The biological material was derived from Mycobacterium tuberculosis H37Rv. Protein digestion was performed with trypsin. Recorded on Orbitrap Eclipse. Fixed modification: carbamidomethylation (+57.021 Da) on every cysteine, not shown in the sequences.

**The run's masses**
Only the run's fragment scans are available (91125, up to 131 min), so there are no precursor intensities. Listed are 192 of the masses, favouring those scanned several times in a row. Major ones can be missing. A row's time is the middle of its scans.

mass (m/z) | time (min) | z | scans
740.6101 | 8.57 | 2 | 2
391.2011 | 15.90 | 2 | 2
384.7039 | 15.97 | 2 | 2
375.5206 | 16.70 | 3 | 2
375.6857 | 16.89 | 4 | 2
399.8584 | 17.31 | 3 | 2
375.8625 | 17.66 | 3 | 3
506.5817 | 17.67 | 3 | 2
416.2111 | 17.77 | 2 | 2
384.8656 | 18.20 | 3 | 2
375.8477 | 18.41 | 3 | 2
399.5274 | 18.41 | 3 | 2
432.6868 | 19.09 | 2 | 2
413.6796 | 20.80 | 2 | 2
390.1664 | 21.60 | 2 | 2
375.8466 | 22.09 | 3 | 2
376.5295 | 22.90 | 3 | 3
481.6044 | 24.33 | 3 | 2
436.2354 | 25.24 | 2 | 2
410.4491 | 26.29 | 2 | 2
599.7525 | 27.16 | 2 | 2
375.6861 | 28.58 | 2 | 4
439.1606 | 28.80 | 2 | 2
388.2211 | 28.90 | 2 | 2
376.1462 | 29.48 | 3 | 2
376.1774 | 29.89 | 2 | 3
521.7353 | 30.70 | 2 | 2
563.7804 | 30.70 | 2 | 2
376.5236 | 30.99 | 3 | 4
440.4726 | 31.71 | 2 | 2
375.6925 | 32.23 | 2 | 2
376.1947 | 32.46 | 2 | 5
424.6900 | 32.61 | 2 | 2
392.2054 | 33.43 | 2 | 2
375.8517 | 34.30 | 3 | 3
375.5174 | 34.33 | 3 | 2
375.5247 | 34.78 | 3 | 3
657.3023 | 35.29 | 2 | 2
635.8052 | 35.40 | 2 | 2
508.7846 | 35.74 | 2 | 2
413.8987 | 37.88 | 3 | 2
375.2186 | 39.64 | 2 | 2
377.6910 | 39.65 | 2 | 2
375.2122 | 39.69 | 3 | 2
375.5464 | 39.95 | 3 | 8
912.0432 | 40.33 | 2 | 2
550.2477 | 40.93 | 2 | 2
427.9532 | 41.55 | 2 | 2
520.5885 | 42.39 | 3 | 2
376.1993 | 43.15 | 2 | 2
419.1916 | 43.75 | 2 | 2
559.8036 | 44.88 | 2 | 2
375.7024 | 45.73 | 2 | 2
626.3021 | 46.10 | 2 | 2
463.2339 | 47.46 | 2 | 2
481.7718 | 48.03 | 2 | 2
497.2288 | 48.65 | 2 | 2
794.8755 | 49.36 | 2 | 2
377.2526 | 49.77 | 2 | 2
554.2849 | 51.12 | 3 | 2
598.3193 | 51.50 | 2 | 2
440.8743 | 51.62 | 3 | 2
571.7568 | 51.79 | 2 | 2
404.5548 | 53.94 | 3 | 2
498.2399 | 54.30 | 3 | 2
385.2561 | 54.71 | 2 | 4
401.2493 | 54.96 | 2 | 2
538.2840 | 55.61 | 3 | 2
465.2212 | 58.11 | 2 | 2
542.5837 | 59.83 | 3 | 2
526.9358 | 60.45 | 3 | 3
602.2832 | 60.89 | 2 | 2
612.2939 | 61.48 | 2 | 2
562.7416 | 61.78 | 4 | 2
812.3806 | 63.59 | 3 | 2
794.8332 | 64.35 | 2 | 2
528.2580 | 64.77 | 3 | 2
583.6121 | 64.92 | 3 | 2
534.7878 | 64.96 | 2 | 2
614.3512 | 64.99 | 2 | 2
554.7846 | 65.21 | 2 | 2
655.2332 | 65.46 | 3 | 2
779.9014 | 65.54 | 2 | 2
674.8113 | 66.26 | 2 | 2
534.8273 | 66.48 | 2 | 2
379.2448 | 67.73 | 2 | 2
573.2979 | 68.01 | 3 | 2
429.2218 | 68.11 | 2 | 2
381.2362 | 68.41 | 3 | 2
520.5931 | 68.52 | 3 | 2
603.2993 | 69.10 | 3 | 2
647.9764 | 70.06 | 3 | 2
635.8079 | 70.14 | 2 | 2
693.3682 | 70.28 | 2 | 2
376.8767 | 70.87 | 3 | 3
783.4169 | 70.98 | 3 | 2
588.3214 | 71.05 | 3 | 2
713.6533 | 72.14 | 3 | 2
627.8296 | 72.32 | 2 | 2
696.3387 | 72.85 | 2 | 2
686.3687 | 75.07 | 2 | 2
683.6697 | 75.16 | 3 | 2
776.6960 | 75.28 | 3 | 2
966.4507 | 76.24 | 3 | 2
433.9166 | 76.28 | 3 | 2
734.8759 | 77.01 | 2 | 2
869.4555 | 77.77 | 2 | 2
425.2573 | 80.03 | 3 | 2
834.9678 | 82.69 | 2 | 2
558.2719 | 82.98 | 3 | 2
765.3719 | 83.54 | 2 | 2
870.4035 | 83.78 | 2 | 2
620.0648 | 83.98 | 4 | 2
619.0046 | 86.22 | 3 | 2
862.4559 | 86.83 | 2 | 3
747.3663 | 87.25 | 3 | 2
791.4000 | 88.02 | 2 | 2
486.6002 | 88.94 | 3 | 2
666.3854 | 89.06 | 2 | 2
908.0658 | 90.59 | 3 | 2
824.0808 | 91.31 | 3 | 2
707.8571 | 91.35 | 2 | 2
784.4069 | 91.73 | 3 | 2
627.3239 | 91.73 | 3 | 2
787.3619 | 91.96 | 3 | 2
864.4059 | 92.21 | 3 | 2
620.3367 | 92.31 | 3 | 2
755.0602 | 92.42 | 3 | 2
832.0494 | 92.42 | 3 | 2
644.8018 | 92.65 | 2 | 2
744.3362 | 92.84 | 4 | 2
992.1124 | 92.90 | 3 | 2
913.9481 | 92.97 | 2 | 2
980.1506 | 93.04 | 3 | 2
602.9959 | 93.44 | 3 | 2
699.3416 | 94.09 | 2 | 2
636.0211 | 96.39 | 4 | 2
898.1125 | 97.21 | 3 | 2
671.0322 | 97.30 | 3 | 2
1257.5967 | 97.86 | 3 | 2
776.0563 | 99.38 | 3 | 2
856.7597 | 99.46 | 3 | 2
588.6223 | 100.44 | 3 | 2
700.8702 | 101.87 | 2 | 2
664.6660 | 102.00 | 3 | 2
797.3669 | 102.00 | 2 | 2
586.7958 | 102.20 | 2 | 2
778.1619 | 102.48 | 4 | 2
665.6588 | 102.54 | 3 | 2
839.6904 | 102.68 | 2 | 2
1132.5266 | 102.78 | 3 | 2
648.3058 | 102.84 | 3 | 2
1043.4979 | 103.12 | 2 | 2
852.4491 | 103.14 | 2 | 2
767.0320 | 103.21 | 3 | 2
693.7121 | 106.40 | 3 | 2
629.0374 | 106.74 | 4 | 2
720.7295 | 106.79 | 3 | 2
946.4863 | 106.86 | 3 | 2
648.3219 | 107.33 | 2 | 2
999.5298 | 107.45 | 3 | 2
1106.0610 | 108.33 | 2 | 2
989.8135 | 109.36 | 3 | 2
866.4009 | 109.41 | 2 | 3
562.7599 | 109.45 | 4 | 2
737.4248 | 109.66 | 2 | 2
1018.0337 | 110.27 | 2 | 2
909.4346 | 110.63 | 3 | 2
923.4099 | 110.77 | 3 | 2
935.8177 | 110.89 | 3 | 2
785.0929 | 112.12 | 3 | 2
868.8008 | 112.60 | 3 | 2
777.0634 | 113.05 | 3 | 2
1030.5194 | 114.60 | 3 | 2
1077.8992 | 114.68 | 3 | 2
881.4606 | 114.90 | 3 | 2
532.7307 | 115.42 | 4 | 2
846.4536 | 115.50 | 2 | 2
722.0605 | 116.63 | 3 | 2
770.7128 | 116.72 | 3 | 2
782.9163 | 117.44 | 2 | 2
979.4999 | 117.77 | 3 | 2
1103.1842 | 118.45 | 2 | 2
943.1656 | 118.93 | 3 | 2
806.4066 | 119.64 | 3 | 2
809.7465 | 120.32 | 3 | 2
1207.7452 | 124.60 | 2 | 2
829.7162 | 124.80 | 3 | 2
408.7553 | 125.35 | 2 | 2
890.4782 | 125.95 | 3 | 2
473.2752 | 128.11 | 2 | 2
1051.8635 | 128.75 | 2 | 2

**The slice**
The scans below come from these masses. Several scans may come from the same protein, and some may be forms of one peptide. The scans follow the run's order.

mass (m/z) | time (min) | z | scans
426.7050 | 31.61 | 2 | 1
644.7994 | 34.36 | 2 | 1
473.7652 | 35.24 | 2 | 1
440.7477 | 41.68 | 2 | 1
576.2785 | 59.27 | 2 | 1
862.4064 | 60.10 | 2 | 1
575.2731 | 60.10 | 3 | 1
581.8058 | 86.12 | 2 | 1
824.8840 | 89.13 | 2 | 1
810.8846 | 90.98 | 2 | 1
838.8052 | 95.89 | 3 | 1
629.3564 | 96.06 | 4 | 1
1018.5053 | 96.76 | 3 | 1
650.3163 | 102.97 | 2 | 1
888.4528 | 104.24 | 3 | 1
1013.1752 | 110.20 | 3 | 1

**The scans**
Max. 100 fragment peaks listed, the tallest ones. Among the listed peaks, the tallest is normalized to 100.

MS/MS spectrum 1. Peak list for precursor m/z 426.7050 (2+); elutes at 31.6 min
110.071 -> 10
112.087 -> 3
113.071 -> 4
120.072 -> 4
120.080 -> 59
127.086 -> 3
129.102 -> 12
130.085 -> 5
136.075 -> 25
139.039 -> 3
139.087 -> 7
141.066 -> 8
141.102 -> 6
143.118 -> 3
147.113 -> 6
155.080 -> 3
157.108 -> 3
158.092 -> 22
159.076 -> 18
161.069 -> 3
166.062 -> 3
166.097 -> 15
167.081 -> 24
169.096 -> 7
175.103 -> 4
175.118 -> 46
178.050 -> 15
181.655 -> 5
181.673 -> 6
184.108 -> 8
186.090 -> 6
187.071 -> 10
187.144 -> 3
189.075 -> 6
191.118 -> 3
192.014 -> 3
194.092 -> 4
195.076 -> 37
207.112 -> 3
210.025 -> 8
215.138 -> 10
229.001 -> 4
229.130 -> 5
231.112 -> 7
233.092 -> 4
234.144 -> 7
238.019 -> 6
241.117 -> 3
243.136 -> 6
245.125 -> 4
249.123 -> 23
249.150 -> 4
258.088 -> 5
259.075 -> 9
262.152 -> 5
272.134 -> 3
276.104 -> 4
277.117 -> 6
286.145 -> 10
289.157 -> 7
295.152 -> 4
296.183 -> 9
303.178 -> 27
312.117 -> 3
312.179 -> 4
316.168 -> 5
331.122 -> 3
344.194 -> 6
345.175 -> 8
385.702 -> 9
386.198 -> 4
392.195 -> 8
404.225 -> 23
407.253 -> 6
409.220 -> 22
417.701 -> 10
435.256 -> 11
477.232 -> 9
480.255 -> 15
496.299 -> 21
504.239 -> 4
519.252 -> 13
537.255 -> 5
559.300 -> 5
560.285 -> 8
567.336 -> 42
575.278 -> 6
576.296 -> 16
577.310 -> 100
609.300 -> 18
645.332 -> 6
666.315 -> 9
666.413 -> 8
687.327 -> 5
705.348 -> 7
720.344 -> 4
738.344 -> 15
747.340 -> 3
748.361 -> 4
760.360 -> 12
Peptide: QM[+15.9949]PAFSR [confident]
From: Long-chain-fatty-acid--AMP ligase FadD26 (fadD26, P9WQ43)
Peak annotations: 175.118 [y(1)] | 262.152 [y(2)] | 409.220 [y(3)] | 480.255 [y(4)] | 577.310 [y(5)] | 289.157 [y(5)^2] | 276.104 [b(2)] | 157.108 [y(1)-H2O] | 158.092 [y(1)-NH3] | 245.125 [y(2)-NH3] | 392.195 [y(3)-NH3] | 559.300 [y(5)-H2O] | 560.285 [y(5)-NH3] | 258.088 [b(2)-H2O] | 259.075 [b(2)-NH3] | 417.701 [parent-H2O^2] | 316.168 [PAF internal] | 112.087 [imm R-NH3] | 120.080 [imm F]

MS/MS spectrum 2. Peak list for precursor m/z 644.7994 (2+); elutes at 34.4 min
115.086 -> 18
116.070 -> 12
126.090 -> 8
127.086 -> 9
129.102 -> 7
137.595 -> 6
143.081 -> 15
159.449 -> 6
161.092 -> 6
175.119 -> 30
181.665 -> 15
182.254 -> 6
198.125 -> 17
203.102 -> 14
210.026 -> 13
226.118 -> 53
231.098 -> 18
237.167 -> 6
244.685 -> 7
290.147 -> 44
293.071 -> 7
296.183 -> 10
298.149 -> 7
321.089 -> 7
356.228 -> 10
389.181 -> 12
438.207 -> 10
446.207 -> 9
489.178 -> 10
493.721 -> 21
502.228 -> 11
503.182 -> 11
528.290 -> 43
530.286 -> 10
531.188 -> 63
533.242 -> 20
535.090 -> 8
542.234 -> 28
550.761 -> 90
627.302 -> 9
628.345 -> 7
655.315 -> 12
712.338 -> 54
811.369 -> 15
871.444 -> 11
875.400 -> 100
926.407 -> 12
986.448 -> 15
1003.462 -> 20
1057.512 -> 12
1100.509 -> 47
Peptide: STPQYGIHDDR [confident]
From: Long-chain-fatty-acid--AMP ligase FadD26 (fadD26, P9WQ43)
Peak annotations: 175.119 [y(1)] | 290.147 [y(2)] | 542.234 [y(4)] | 655.315 [y(5)] | 712.338 [y(6)] | 875.400 [y(7)] | 438.207 [y(7)^2] | 1003.462 [y(8)] | 502.228 [y(8)^2] | 1100.509 [y(9)] | 550.761 [y(9)^2] | 493.721 [y(8)-NH3^2] | 161.092 [a(2)] | 198.125 [PQ-CO internal] | 226.118 [PQ internal] | 389.181 [PQY internal] | 446.207 [PQYG internal]

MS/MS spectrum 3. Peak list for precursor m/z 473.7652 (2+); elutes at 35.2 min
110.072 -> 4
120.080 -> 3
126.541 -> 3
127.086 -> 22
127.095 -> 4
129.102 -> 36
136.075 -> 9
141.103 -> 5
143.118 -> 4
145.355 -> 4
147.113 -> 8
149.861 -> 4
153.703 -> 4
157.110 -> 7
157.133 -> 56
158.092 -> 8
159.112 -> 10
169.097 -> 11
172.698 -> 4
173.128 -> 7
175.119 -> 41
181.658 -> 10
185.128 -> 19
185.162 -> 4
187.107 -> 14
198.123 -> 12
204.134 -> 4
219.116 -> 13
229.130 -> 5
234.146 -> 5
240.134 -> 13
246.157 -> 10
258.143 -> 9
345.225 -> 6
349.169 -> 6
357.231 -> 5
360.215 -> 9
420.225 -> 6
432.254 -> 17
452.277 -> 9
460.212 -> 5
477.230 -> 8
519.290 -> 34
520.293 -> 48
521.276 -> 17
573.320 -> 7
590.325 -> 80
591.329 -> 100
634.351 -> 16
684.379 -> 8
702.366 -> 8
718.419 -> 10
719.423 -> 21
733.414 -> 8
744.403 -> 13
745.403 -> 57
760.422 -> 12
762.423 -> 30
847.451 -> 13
Peptide: VSAVLQDSK [confident]
From: Long-chain-fatty-acid--AMP ligase FadD26 (fadD26, P9WQ43)
Peak annotations: 147.113 [y(1)] | 234.146 [y(2)] | 349.169 [y(3)] | 477.230 [y(4)] | 590.325 [y(5)] | 760.422 [y(7)] | 847.451 [y(8)] | 187.107 [b(2)] | 258.143 [b(3)] | 129.102 [y(1)-H2O] | 460.212 [y(4)-NH3] | 169.097 [b(2)-H2O] | 240.134 [b(3)-H2O] | 159.112 [a(2)]

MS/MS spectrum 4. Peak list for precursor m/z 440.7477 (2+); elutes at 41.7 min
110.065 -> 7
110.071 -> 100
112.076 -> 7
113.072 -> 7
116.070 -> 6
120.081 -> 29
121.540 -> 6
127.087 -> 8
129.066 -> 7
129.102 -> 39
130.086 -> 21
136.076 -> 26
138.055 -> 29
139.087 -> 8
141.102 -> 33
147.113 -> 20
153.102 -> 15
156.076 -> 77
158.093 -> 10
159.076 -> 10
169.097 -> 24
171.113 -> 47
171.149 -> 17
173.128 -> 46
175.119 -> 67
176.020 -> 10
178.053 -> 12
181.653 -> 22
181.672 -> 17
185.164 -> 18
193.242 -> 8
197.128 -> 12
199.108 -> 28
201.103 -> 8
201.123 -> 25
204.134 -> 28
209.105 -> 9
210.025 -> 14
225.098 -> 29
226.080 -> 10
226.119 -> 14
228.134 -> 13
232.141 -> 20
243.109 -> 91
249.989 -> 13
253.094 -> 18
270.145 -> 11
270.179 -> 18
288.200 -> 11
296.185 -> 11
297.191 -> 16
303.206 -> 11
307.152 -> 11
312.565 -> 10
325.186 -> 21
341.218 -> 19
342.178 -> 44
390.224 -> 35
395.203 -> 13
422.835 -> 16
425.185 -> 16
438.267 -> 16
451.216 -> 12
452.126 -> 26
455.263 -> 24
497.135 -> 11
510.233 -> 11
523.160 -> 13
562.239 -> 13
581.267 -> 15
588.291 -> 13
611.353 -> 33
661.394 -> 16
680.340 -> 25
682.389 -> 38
Peptide: TPAGVIVSH [confident]
From: Long-chain-fatty-acid--AMP ligase FadD26 (fadD26, P9WQ43)
Peak annotations: 156.076 [y(1)] | 243.109 [y(2)] | 342.178 [y(3)] | 455.263 [y(4)] | 228.134 [y(4)^2] | 611.353 [y(6)] | 682.389 [y(7)] | 390.224 [y(8)^2] | 199.108 [b(2)] | 270.145 [b(3)] | 225.098 [y(2)-H2O] | 171.113 [a(2)] | 226.119 [PAG internal] | 270.179 [GVI internal] | 325.186 [PAGV internal] | 341.218 [AGVI internal] | 110.071 [imm H]

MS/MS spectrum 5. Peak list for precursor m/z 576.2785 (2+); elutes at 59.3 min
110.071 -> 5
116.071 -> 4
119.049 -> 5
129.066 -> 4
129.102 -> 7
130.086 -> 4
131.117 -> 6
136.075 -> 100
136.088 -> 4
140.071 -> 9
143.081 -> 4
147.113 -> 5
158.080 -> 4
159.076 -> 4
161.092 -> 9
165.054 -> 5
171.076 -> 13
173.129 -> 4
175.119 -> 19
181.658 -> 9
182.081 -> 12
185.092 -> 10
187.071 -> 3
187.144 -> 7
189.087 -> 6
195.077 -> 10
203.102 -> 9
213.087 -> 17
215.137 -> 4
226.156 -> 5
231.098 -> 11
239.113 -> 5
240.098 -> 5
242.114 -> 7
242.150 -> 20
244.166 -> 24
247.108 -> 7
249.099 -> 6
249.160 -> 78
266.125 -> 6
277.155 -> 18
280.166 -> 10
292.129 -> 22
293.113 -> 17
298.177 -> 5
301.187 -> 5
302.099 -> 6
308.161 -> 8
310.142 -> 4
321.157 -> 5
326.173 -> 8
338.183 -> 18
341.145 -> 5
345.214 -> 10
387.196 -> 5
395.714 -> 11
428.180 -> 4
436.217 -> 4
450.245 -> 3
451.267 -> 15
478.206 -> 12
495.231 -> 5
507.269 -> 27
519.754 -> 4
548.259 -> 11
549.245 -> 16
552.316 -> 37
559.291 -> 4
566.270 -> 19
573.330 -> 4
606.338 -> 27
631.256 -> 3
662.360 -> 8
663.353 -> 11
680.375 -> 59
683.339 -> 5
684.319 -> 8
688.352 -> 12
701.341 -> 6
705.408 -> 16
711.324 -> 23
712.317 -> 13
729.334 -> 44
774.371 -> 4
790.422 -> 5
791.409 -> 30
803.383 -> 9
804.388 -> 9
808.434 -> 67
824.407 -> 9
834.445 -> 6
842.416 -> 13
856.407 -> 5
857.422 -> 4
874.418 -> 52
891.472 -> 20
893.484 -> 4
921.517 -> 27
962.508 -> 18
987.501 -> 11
Peptide: QHTGAAYLQY [confident]
From: Long-chain-fatty-acid--AMP ligase FadD26 (fadD26, P9WQ43)
Peak annotations: 182.081 [y(1)] | 310.142 [y(2)] | 266.125 [b(2)] | 495.231 [b(5)] | 566.270 [b(6)] | 729.334 [b(7)] | 842.416 [b(8)] | 292.129 [y(2)-H2O] | 293.113 [y(2)-NH3] | 249.099 [b(2)-NH3] | 478.206 [b(5)-NH3] | 239.113 [b(5)-H2O^2] | 548.259 [b(6)-H2O] | 549.245 [b(6)-NH3] | 711.324 [b(7)-H2O] | 824.407 [b(8)-H2O] | 701.341 [a(7)] | 110.071 [imm H] | 136.075 [imm Y]

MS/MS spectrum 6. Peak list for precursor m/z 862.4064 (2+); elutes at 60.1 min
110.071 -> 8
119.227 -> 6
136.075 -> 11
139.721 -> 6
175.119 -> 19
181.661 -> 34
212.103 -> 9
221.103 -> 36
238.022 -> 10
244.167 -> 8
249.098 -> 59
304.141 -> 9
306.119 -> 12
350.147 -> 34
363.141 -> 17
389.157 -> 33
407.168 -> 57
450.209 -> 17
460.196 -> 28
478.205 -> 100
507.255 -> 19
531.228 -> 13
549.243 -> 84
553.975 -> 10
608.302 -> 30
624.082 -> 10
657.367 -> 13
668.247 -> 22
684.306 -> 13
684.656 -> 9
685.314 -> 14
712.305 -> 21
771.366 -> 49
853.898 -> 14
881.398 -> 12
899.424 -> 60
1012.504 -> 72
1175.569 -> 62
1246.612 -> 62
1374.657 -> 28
Peptide: [-17.0265]-QHTGAAYLQYTSGSTR [confident]
From: Long-chain-fatty-acid--AMP ligase FadD26 (fadD26, P9WQ43)
Peak annotations: 175.119 [y(1)] | 507.255 [y(5)] | 608.302 [y(6)] | 771.366 [y(7)] | 899.424 [y(8)] | 1012.504 [y(9)] | 1175.569 [y(10)] | 1246.612 [y(11)] | 1374.657 [y(13)] | 249.098 [b(2)] | 350.147 [b(3)] | 407.168 [b(4)] | 478.205 [b(5)] | 549.243 [b(6)] | 712.305 [b(7)] | 389.157 [b(4)-H2O] | 460.196 [b(5)-H2O] | 531.228 [b(6)-H2O] | 221.103 [a(2)] | 450.209 [a(5)] | 684.306 [a(7)] | 853.898 [parent-NH3^2] | 110.071 [imm H] | 136.075 [imm Y]

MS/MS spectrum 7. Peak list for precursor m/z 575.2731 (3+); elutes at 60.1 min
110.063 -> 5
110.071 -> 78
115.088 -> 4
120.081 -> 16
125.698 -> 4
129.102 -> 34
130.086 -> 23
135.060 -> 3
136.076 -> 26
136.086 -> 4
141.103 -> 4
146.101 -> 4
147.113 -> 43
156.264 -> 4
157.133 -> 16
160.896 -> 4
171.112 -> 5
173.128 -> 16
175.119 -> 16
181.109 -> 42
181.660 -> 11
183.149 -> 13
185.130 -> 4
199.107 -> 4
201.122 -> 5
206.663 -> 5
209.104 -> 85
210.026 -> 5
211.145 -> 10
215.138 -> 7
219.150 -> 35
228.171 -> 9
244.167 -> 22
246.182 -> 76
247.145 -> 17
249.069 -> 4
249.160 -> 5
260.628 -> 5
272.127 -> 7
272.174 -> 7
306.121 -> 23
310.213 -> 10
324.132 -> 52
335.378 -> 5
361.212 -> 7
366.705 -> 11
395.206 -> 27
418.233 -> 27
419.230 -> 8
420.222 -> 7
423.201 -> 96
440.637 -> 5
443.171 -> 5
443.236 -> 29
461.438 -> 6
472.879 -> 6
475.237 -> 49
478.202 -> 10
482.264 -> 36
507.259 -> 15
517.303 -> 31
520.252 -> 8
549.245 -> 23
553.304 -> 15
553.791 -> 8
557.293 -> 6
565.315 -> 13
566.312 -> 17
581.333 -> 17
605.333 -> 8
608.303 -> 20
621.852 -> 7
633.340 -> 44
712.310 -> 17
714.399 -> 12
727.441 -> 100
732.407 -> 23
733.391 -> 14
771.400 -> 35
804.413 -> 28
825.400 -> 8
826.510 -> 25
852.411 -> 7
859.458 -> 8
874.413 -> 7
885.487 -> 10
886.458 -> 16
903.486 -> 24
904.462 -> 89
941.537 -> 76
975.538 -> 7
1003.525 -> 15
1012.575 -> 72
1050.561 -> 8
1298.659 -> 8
The same neutral mass as scan 6, in a different charge state and at about the same time. Shared peaks include that scan's b(5), b(6), b(7), y(1), y(5) and y(6).
Peptide: [-17.0265]-QHTGAAYLQYTSGSTR [fairly confident]
From: Long-chain-fatty-acid--AMP ligase FadD26 (fadD26, P9WQ43)
Peak annotations: 175.119 [y(1)] | 420.222 [y(4)] | 507.259 [y(5)] | 608.303 [y(6)] | 478.202 [b(5)] | 549.245 [b(6)] | 712.310 [b(7)] | 825.400 [b(8)] | 110.071 [imm H] | 136.076 [imm Y]
Likely co-fragmented peptide: HADVPIVGDVK, charge 2, m/z 575.32; its peaks: 147.113 [y(1)] | 209.104 [b(2)] | 246.182 [y(2)] | 324.132 [b(3)] | 361.212 [y(3)] | 418.233 [y(4)] | 423.201 [b(4)] | 517.303 [y(5)] | 520.252 [b(5)] | 633.340 [b(6)] | 727.441 [y(7)] | 732.407 [b(7)] | 826.510 [y(8)] | 904.462 [b(9)] | 941.537 [y(9)] | 1003.525 [b(10)] | 1012.575 [y(10)]

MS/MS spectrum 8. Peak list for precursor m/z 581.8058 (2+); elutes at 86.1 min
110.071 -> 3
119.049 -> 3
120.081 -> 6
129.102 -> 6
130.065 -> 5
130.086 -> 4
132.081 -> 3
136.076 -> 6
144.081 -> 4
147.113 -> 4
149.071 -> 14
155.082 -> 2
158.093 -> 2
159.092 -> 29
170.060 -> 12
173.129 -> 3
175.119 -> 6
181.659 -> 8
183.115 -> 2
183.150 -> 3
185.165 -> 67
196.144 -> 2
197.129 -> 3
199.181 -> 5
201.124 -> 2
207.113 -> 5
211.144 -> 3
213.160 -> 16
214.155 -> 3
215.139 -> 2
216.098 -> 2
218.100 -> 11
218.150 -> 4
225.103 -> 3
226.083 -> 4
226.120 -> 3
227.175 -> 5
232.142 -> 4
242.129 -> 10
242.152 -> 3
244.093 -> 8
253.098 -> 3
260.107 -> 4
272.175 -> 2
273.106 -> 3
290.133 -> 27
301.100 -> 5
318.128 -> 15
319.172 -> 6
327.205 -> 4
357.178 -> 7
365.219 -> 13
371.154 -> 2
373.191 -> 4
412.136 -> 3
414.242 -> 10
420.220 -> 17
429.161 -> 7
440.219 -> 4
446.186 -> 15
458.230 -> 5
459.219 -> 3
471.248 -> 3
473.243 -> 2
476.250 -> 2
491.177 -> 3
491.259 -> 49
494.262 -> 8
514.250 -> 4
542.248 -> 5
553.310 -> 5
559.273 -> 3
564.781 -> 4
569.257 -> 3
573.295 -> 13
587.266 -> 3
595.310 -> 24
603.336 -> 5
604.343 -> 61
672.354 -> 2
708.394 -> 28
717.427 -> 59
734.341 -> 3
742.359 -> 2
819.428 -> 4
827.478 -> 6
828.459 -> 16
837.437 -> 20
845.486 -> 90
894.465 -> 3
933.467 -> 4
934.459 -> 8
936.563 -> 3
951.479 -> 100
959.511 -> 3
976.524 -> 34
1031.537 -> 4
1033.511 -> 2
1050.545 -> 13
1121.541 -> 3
Peptide: WMQLLATSGR [confident]
From: Long-chain-fatty-acid--AMP ligase FadD26 (fadD26, P9WQ43)
Peak annotations: 175.119 [y(1)] | 232.142 [y(2)] | 319.172 [y(3)] | 420.220 [y(4)] | 491.259 [y(5)] | 604.343 [y(6)] | 717.427 [y(7)] | 845.486 [y(8)] | 976.524 [y(9)] | 318.128 [b(2)] | 446.186 [b(3)] | 559.273 [b(4)] | 672.354 [b(5)] | 158.093 [y(1)-NH3] | 473.243 [y(5)-H2O] | 827.478 [y(8)-H2O] | 828.459 [y(8)-NH3] | 414.242 [y(8)-H2O^2] | 429.161 [b(3)-NH3] | 542.248 [b(4)-NH3] | 290.133 [a(2)] | 573.295 [parent-NH3^2] | 199.181 [LL-CO internal] | 214.155 [QL-CO internal] | 227.175 [LL internal] | 242.152 [QL internal] | 260.107 [MQ internal] | 373.191 [MQL internal] | 159.092 [imm W]

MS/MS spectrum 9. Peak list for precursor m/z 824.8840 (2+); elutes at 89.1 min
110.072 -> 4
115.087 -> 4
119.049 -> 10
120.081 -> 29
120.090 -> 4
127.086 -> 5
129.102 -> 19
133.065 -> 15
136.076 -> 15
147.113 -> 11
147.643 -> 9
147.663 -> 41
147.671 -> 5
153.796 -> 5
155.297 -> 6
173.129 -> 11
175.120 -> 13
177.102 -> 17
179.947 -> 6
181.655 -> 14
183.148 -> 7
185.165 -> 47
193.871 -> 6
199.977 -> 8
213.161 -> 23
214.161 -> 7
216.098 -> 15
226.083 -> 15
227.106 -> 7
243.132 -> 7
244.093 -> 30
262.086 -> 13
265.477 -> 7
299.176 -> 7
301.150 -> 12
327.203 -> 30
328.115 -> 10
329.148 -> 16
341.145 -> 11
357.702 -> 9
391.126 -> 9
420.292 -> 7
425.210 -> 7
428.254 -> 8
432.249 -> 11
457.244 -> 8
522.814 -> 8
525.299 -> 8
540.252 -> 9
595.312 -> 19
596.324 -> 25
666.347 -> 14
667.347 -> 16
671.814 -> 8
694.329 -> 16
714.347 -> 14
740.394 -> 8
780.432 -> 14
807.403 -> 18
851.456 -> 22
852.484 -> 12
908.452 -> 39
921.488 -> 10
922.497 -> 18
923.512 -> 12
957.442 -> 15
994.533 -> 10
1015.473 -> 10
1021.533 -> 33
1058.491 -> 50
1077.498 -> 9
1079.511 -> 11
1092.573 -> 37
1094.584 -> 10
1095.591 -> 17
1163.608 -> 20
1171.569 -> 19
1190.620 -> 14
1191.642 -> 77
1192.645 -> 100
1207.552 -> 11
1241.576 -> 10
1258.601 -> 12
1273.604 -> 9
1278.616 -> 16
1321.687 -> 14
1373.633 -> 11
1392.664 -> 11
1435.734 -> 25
Peptide: GFADSLTW[+31.9898]SQVYSR [doubtful]
From: Long-chain-fatty-acid--AMP ligase FadD26 (fadD26, P9WQ43), if the peptide is right
Peak annotations: 175.120 [y(1)] | 425.210 [y(3)] | 957.442 [y(7)] | 1058.491 [y(8)] | 1171.569 [y(9)] | 1258.601 [y(10)] | 1373.633 [y(11)] | 1241.576 [y(10)-NH3] | 177.102 [a(2)] | 120.081 [imm F] | 136.076 [imm Y]

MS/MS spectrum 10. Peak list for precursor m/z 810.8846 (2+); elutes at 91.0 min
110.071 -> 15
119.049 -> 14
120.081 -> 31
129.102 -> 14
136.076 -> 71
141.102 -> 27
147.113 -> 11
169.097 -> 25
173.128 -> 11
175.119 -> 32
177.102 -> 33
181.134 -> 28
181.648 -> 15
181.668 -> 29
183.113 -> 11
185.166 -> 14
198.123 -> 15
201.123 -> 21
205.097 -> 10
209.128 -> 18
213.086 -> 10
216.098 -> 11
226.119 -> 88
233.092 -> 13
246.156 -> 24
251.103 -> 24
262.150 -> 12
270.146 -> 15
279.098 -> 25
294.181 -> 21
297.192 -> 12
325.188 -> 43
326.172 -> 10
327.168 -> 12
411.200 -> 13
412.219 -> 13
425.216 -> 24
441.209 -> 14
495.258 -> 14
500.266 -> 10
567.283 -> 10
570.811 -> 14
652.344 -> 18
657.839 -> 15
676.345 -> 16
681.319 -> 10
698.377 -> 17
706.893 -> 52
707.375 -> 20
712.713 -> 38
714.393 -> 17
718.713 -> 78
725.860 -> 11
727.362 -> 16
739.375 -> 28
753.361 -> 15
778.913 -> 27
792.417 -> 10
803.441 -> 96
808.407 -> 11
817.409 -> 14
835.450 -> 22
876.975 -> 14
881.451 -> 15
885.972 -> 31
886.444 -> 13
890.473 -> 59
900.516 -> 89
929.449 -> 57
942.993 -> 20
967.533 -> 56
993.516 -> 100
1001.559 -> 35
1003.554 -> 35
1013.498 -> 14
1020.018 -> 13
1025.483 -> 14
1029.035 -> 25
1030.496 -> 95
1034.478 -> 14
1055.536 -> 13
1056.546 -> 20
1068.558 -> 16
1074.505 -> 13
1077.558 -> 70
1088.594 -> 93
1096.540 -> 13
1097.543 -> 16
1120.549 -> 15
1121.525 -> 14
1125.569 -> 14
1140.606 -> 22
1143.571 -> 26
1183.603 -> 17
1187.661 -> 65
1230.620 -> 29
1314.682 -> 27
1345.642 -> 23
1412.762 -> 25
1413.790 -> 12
Peptide: GFADSLTW[+3.9949]SQVYSR [fairly confident]
From: Long-chain-fatty-acid--AMP ligase FadD26 (fadD26, P9WQ43)
Peak annotations: 175.119 [y(1)] | 262.150 [y(2)] | 425.216 [y(3)] | 652.344 [y(5)] | 739.375 [y(6)] | 929.449 [y(7)] | 1030.496 [y(8)] | 1143.571 [y(9)] | 1230.620 [y(10)] | 1345.642 [y(11)] | 205.097 [b(2)] | 1125.569 [y(9)-H2O] | 177.102 [a(2)] | 120.081 [imm F] | 136.076 [imm Y]

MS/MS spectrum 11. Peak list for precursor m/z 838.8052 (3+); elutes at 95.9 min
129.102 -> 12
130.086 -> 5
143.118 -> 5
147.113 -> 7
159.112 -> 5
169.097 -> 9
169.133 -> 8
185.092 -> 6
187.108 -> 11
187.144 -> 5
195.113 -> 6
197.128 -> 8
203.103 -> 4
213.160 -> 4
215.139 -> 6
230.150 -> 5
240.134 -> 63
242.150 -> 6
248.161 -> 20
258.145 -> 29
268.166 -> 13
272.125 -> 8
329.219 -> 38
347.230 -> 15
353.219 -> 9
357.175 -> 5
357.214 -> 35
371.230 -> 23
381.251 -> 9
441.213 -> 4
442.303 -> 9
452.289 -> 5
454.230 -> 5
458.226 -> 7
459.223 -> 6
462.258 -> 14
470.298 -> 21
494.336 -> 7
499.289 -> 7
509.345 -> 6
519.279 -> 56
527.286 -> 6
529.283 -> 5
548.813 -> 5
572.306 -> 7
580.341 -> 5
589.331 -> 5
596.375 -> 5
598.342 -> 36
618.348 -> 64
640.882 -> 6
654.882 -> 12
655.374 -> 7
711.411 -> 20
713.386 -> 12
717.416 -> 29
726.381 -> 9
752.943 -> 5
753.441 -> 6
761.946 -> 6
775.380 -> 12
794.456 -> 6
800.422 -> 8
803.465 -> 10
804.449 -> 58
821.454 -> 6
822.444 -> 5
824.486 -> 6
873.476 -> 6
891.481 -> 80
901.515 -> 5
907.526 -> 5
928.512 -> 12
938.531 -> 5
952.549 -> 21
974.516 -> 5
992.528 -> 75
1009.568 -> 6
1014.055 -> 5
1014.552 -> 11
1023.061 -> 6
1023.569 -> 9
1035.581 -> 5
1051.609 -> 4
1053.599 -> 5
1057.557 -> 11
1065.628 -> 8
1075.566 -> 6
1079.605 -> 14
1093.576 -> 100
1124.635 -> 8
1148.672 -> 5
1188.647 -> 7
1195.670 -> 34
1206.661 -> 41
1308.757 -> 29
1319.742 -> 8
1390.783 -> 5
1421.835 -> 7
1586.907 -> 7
Relative to scan 3, this peptide measures about 1567.88 Da heavier. Recurring here: that scan's b(2), b(3) and y(1).
Peptide: VSAVLQDSKPVAILTTSSVVGDVTK [confident]
From: Long-chain-fatty-acid--AMP ligase FadD26 (fadD26, P9WQ43)
Peak annotations: 147.113 [y(1)] | 248.161 [y(2)] | 347.230 [y(3)] | 462.258 [y(4)] | 519.279 [y(5)] | 618.348 [y(6)] | 717.416 [y(7)] | 804.449 [y(8)] | 891.481 [y(9)] | 992.528 [y(10)] | 1093.576 [y(11)] | 1206.661 [y(12)] | 1319.742 [y(13)] | 1390.783 [y(14)] | 1586.907 [y(16)] | 901.515 [y(18)^2] | 1023.061 [y(20)^2] | 1079.605 [y(21)^2] | 187.108 [b(2)] | 258.145 [b(3)] | 357.214 [b(4)] | 470.298 [b(5)] | 713.386 [b(7)] | 800.422 [b(8)] | 928.512 [b(9)] | 1124.635 [b(11)] | 1195.670 [b(12)] | 598.342 [b(12)^2] | 1308.757 [b(13)] | 654.882 [b(13)^2] | 1421.835 [b(14)] | 761.946 [b(15)^2] | 129.102 [y(1)-H2O] | 130.086 [y(1)-NH3] | 329.219 [y(3)-H2O] | 873.476 [y(9)-H2O] | 974.516 [y(10)-H2O] | 1075.566 [y(11)-H2O] | 1188.647 [y(12)-H2O] | 1014.055 [y(20)-H2O^2] | 1014.552 [y(20)-NH3^2] | 169.097 [b(2)-H2O] | 240.134 [b(3)-H2O] | 452.289 [b(5)-H2O] | 589.331 [b(12)-H2O^2] | 752.943 [b(15)-H2O^2] | 753.441 [b(15)-NH3^2] | 803.465 [b(16)-H2O^2] | 159.112 [a(2)] | 230.150 [a(3)] | 442.303 [a(5)] | 169.133 [PV-CO internal] | 185.092 [TT-H2O internal] | 187.144 [LT-CO internal] | 197.128 [PV internal] | 203.103 [TT internal] | 213.160 [VL internal] | 215.139 [LT internal] | 242.150 [LQ internal] | 268.166 [PVA internal] | 272.125 [VGD internal] | 357.175 [LQD internal] | 371.230 [SAVL internal] | 381.251 [PVAI internal] | 459.223 [QDSK internal] | 494.336 [PVAIL internal] | 1023.569 [y(20)^2 isotope]

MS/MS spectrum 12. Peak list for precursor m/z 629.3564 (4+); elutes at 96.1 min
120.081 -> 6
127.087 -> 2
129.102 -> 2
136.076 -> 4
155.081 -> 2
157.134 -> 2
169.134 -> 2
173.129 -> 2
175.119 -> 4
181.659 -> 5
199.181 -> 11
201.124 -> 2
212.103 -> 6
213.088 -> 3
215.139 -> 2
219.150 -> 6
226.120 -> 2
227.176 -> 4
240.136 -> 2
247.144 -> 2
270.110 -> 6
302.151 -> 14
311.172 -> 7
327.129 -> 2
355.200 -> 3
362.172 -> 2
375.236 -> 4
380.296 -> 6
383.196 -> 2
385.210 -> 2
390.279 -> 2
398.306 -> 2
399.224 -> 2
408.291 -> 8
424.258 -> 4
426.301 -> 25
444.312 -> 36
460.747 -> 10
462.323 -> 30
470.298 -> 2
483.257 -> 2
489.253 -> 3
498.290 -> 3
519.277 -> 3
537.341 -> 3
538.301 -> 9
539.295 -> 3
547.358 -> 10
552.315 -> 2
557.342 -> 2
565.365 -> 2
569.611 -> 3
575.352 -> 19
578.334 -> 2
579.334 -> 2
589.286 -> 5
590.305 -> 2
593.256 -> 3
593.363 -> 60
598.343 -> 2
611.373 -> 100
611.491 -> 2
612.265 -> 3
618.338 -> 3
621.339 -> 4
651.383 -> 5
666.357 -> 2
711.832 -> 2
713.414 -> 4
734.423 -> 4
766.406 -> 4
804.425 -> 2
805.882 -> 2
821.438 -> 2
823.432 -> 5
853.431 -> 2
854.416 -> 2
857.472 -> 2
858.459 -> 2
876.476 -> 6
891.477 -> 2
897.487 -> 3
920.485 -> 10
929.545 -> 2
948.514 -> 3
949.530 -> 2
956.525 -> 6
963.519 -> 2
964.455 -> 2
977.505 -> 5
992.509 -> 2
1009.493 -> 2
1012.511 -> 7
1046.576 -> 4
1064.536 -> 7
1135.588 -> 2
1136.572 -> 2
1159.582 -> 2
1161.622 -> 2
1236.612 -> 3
The same neutral mass as scan 11, in a different charge state and at about the same time. Shared peaks include that scan's b(5), b(12)^2, y(5), y(6), y(9) and y(10).
Peptide: VSAVLQDSKPVAILTTSSVVGDVTK [fairly confident]
From: Long-chain-fatty-acid--AMP ligase FadD26 (fadD26, P9WQ43)
Peak annotations: 519.277 [y(5)] | 618.338 [y(6)] | 891.477 [y(9)] | 992.509 [y(10)] | 470.298 [b(5)] | 598.343 [b(12)^2] | 129.102 [y(1)-H2O] | 240.136 [b(3)-H2O]
Likely co-fragmented peptide: ILPNVITASGPGDLYTVR, charge 3, m/z 629.35; its peaks: 175.119 [y(1)] | 227.176 [b(2)] | 375.236 [y(3)] | 537.341 [b(5)] | 538.301 [y(4)] | 651.383 [y(5)] | 766.406 [y(6)] | 823.432 [y(7)] | 920.485 [y(8)] | 977.505 [y(9)] | 1064.536 [y(10)] | 1236.612 [y(12)]

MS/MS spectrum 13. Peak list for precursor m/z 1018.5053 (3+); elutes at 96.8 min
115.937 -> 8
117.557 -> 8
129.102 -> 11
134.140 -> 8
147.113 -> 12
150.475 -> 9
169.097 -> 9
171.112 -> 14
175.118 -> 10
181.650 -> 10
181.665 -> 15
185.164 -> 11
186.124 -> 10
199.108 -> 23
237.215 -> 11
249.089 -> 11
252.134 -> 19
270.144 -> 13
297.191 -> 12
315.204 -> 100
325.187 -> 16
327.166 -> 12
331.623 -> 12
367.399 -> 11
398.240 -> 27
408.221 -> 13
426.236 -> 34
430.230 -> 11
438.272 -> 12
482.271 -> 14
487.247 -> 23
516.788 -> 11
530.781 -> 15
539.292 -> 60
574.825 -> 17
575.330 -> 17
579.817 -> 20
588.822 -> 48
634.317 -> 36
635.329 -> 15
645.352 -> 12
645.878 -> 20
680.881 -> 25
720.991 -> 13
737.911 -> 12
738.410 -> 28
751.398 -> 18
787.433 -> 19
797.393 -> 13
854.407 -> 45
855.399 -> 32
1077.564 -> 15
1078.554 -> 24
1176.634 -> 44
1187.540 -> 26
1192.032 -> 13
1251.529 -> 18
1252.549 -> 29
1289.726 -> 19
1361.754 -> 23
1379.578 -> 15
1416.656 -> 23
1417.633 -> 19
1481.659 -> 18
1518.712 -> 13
Peptide: TPAGVIVSHTNVIANVTQSM[+15.9949]YGYFGDPAK [confident]
From: Long-chain-fatty-acid--AMP ligase FadD26 (fadD26, P9WQ43)
Peak annotations: 147.113 [y(1)] | 315.204 [y(3)] | 430.230 [y(4)] | 487.247 [y(5)] | 634.317 [y(6)] | 797.393 [y(7)] | 854.407 [y(8)] | 1251.529 [y(11)] | 1379.578 [y(12)] | 199.108 [b(2)] | 270.144 [b(3)] | 327.166 [b(4)] | 426.236 [b(5)] | 482.271 [b(10)^2] | 1077.564 [b(11)] | 539.292 [b(11)^2] | 1176.634 [b(12)] | 588.822 [b(12)^2] | 1289.726 [b(13)] | 645.352 [b(13)^2] | 680.881 [b(14)^2] | 737.911 [b(15)^2] | 787.433 [b(16)^2] | 129.102 [y(1)-H2O] | 297.191 [y(3)-H2O] | 1187.540 [y(11)-CH4SO] | 252.134 [b(3)-H2O] | 408.221 [b(5)-H2O] | 530.781 [b(11)-NH3^2] | 579.817 [b(12)-H2O^2] | 171.112 [a(2)] | 398.240 [a(5)] | 169.097 [PA internal] | 325.187 [PAGV internal] | 438.272 [PAGVI internal]

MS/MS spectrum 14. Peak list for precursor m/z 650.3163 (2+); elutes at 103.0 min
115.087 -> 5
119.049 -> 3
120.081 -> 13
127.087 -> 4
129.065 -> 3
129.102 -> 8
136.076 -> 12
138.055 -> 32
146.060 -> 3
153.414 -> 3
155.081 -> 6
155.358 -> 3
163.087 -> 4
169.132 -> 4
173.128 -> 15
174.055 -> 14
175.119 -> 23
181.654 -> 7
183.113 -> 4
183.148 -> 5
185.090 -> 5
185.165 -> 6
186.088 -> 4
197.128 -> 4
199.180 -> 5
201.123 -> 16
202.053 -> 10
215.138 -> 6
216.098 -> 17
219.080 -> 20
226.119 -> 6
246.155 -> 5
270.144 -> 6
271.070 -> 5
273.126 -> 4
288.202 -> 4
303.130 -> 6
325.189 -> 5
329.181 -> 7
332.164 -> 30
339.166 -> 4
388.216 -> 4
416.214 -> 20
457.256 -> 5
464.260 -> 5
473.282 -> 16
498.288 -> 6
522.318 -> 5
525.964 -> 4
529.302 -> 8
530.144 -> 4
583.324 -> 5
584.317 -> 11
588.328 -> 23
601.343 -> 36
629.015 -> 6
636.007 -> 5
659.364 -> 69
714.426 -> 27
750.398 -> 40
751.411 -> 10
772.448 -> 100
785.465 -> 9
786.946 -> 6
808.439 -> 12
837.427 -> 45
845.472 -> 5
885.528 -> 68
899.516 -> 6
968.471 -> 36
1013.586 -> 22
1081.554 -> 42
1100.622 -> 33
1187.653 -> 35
Peptide: AM[+15.9949]LMSPMSFLR [confident]
From: Long-chain-fatty-acid--AMP ligase FadD26 (fadD26, P9WQ43)
Peak annotations: 175.119 [y(1)] | 288.202 [y(2)] | 750.398 [y(6)] | 837.427 [y(7)] | 968.471 [y(8)] | 1081.554 [y(9)] | 219.080 [b(2)] | 332.164 [b(3)] | 155.081 [b(2)-CH4SO] | 120.081 [imm F]
Likely co-fragmented peptide: ISSQLLANWLR, charge 2, m/z 650.87; its peaks: 201.123 [b(2)] | 416.214 [b(4)] | 529.302 [b(5)] | 588.328 [y(4)] | 659.364 [y(5)] | 772.448 [y(6)] | 885.528 [y(7)] | 1013.586 [y(8)] | 1100.622 [y(9)] | 1187.653 [y(10)]

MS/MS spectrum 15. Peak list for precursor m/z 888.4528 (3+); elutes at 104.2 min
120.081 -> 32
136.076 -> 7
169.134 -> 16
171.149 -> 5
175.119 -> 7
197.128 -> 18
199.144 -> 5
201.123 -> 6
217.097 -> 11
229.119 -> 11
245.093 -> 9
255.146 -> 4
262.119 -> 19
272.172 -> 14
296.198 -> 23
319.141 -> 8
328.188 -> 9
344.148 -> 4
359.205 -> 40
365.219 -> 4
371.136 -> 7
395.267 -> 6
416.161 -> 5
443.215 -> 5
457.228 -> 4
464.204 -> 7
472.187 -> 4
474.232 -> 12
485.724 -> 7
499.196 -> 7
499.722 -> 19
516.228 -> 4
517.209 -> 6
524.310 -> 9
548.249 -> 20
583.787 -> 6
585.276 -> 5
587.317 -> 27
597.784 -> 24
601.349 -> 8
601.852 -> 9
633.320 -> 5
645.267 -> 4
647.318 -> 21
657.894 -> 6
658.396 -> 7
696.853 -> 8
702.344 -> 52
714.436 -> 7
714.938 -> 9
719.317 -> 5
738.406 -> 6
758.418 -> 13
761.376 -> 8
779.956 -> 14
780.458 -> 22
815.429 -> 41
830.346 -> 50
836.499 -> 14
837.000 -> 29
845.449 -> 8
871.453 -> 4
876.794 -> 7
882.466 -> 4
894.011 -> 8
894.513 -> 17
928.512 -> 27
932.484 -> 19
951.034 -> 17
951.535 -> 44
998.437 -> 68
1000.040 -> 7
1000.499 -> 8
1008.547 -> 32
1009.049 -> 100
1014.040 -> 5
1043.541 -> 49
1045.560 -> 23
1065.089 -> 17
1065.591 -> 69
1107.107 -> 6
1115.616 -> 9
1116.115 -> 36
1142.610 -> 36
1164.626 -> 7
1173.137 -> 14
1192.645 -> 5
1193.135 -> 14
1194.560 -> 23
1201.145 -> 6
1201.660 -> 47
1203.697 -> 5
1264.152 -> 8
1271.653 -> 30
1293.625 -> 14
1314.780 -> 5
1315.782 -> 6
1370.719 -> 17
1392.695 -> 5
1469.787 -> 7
Peptide: YAASHDGQPAPVVVEVDLLDLDSPR [confident]
From: Long-chain-fatty-acid--AMP ligase FadD26 (fadD26, P9WQ43)
Peak annotations: 175.119 [y(1)] | 272.172 [y(2)] | 359.205 [y(3)] | 474.232 [y(4)] | 587.317 [y(5)] | 702.344 [y(6)] | 815.429 [y(7)] | 928.512 [y(8)] | 1043.541 [y(9)] | 1142.610 [y(10)] | 1271.653 [y(11)] | 1370.719 [y(12)] | 1469.787 [y(13)] | 645.267 [b(6)] | 830.346 [b(8)] | 464.204 [b(9)^2] | 998.437 [b(10)] | 499.722 [b(10)^2] | 548.249 [b(11)^2] | 1194.560 [b(12)] | 597.784 [b(12)^2] | 1293.625 [b(13)] | 647.318 [b(13)^2] | 1392.695 [b(14)] | 696.853 [b(14)^2] | 761.376 [b(15)^2] | 255.146 [y(2)-NH3] | 217.097 [b(2)-H2O] | 169.134 [PV-CO internal] | 171.149 [VV-CO internal] | 197.128 [PV internal] | 199.144 [VV internal] | 201.123 [VE-CO internal] | 229.119 [VE internal] | 296.198 [PVV internal] | 328.188 [VVE internal] | 344.148 [EVD internal] | 365.219 [PAPV internal] | 395.267 [PVVV internal] | 443.215 [VEVD internal] | 457.228 [EVDL internal] | 524.310 [PVVVE internal] | 136.076 [imm Y]

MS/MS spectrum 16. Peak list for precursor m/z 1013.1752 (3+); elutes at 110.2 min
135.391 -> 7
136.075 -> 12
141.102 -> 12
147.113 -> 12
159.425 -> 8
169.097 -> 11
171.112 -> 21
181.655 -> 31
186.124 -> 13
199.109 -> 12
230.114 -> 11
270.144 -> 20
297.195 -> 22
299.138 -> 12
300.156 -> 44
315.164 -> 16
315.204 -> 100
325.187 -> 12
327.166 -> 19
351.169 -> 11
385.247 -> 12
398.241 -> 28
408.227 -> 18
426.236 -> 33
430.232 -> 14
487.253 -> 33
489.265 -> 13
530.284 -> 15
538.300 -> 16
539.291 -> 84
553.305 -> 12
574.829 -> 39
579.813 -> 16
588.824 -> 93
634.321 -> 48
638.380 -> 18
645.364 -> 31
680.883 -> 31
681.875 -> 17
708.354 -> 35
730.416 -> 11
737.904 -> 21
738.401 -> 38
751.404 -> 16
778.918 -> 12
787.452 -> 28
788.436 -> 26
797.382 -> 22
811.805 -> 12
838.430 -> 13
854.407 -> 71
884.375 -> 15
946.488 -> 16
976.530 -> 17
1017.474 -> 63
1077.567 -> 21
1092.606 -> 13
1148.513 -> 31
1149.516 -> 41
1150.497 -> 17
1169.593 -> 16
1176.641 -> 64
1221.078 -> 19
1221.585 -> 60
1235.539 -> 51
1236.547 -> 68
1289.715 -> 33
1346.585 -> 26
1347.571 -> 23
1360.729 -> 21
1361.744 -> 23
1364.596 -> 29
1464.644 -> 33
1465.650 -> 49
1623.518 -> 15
Relative to scan 13, this peptide measures about 15.99 Da lighter. The peaks in common include scan 13's b(15)^2, y(1), y(3), y(4), y(5), y(6), y(7) and y(8). Shifted by that mass: scan 13's y(11) to 1235.539.
Peptide: TPAGVIVSHTNVIANVTQSMYGYFGDPAK [confident]
From: Long-chain-fatty-acid--AMP ligase FadD26 (fadD26, P9WQ43)
Peak annotations: 147.113 [y(1)] | 315.204 [y(3)] | 430.232 [y(4)] | 487.253 [y(5)] | 634.321 [y(6)] | 797.382 [y(7)] | 854.407 [y(8)] | 1017.474 [y(9)] | 1148.513 [y(10)] | 1235.539 [y(11)] | 1464.644 [y(13)] | 199.109 [b(2)] | 270.144 [b(3)] | 327.166 [b(4)] | 426.236 [b(5)] | 638.380 [b(7)] | 1077.567 [b(11)] | 539.291 [b(11)^2] | 1176.641 [b(12)] | 588.824 [b(12)^2] | 1289.715 [b(13)] | 645.364 [b(13)^2] | 680.883 [b(14)^2] | 737.904 [b(15)^2] | 787.452 [b(16)^2] | 297.195 [y(3)-H2O] | 1346.585 [y(12)-NH3] | 408.227 [b(5)-H2O] | 530.284 [b(11)-H2O^2] | 579.813 [b(12)-H2O^2] | 778.918 [b(16)-NH3^2] | 171.112 [a(2)] | 398.241 [a(5)] | 141.102 [PA-CO internal] | 169.097 [PA internal] | 230.114 [TQ internal] | 325.187 [PAGV internal] | 136.075 [imm Y] | 738.401 [b(15)^2 isotope] | 1149.516 [y(10) isotope] | 1236.547 [y(11) isotope] | 1465.650 [y(13) isotope]

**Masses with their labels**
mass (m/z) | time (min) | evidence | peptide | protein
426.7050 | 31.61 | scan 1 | QM[+15.9949]PAFSR | fadD26
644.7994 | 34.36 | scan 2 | STPQYGIHDDR | fadD26
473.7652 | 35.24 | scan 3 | VSAVLQDSK | fadD26
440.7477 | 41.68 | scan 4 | TPAGVIVSH | fadD26
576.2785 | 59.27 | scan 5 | QHTGAAYLQY | fadD26
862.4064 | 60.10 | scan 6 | [-17.0265]-QHTGAAYLQYTSGSTR | fadD26
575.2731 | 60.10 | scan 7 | [-17.0265]-QHTGAAYLQYTSGSTR | fadD26
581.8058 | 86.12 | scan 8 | WMQLLATSGR | fadD26
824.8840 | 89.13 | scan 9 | GFADSLTW[+31.9898]SQVYSR (only a guess) | fadD26, if the peptide is right
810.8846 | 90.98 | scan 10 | GFADSLTW[+3.9949]SQVYSR | fadD26
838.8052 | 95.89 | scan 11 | VSAVLQDSKPVAILTTSSVVGDVTK | fadD26
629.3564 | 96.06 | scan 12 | VSAVLQDSKPVAILTTSSVVGDVTK | fadD26
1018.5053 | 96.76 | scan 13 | TPAGVIVSHTNVIANVTQSM[+15.9949]YGYFGDPAK | fadD26
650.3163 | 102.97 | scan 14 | AM[+15.9949]LMSPMSFLR | fadD26
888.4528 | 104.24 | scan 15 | YAASHDGQPAPVVVEVDLLDLDSPR | fadD26
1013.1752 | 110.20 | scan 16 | TPAGVIVSHTNVIANVTQSMYGYFGDPAK | fadD26

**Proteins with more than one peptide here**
- Scans 1, 2, 3, 4, 5, 6, 7, 8, 10, 11, 12, 13, 14, 15 and 16: 12 peptides of Long-chain-fatty-acid--AMP ligase FadD26 (fadD26, P9WQ43). These scans cover residues 36-49, 95-207, 239-249 and 254-263 of its 583 residues. Scan 9 may belong here too.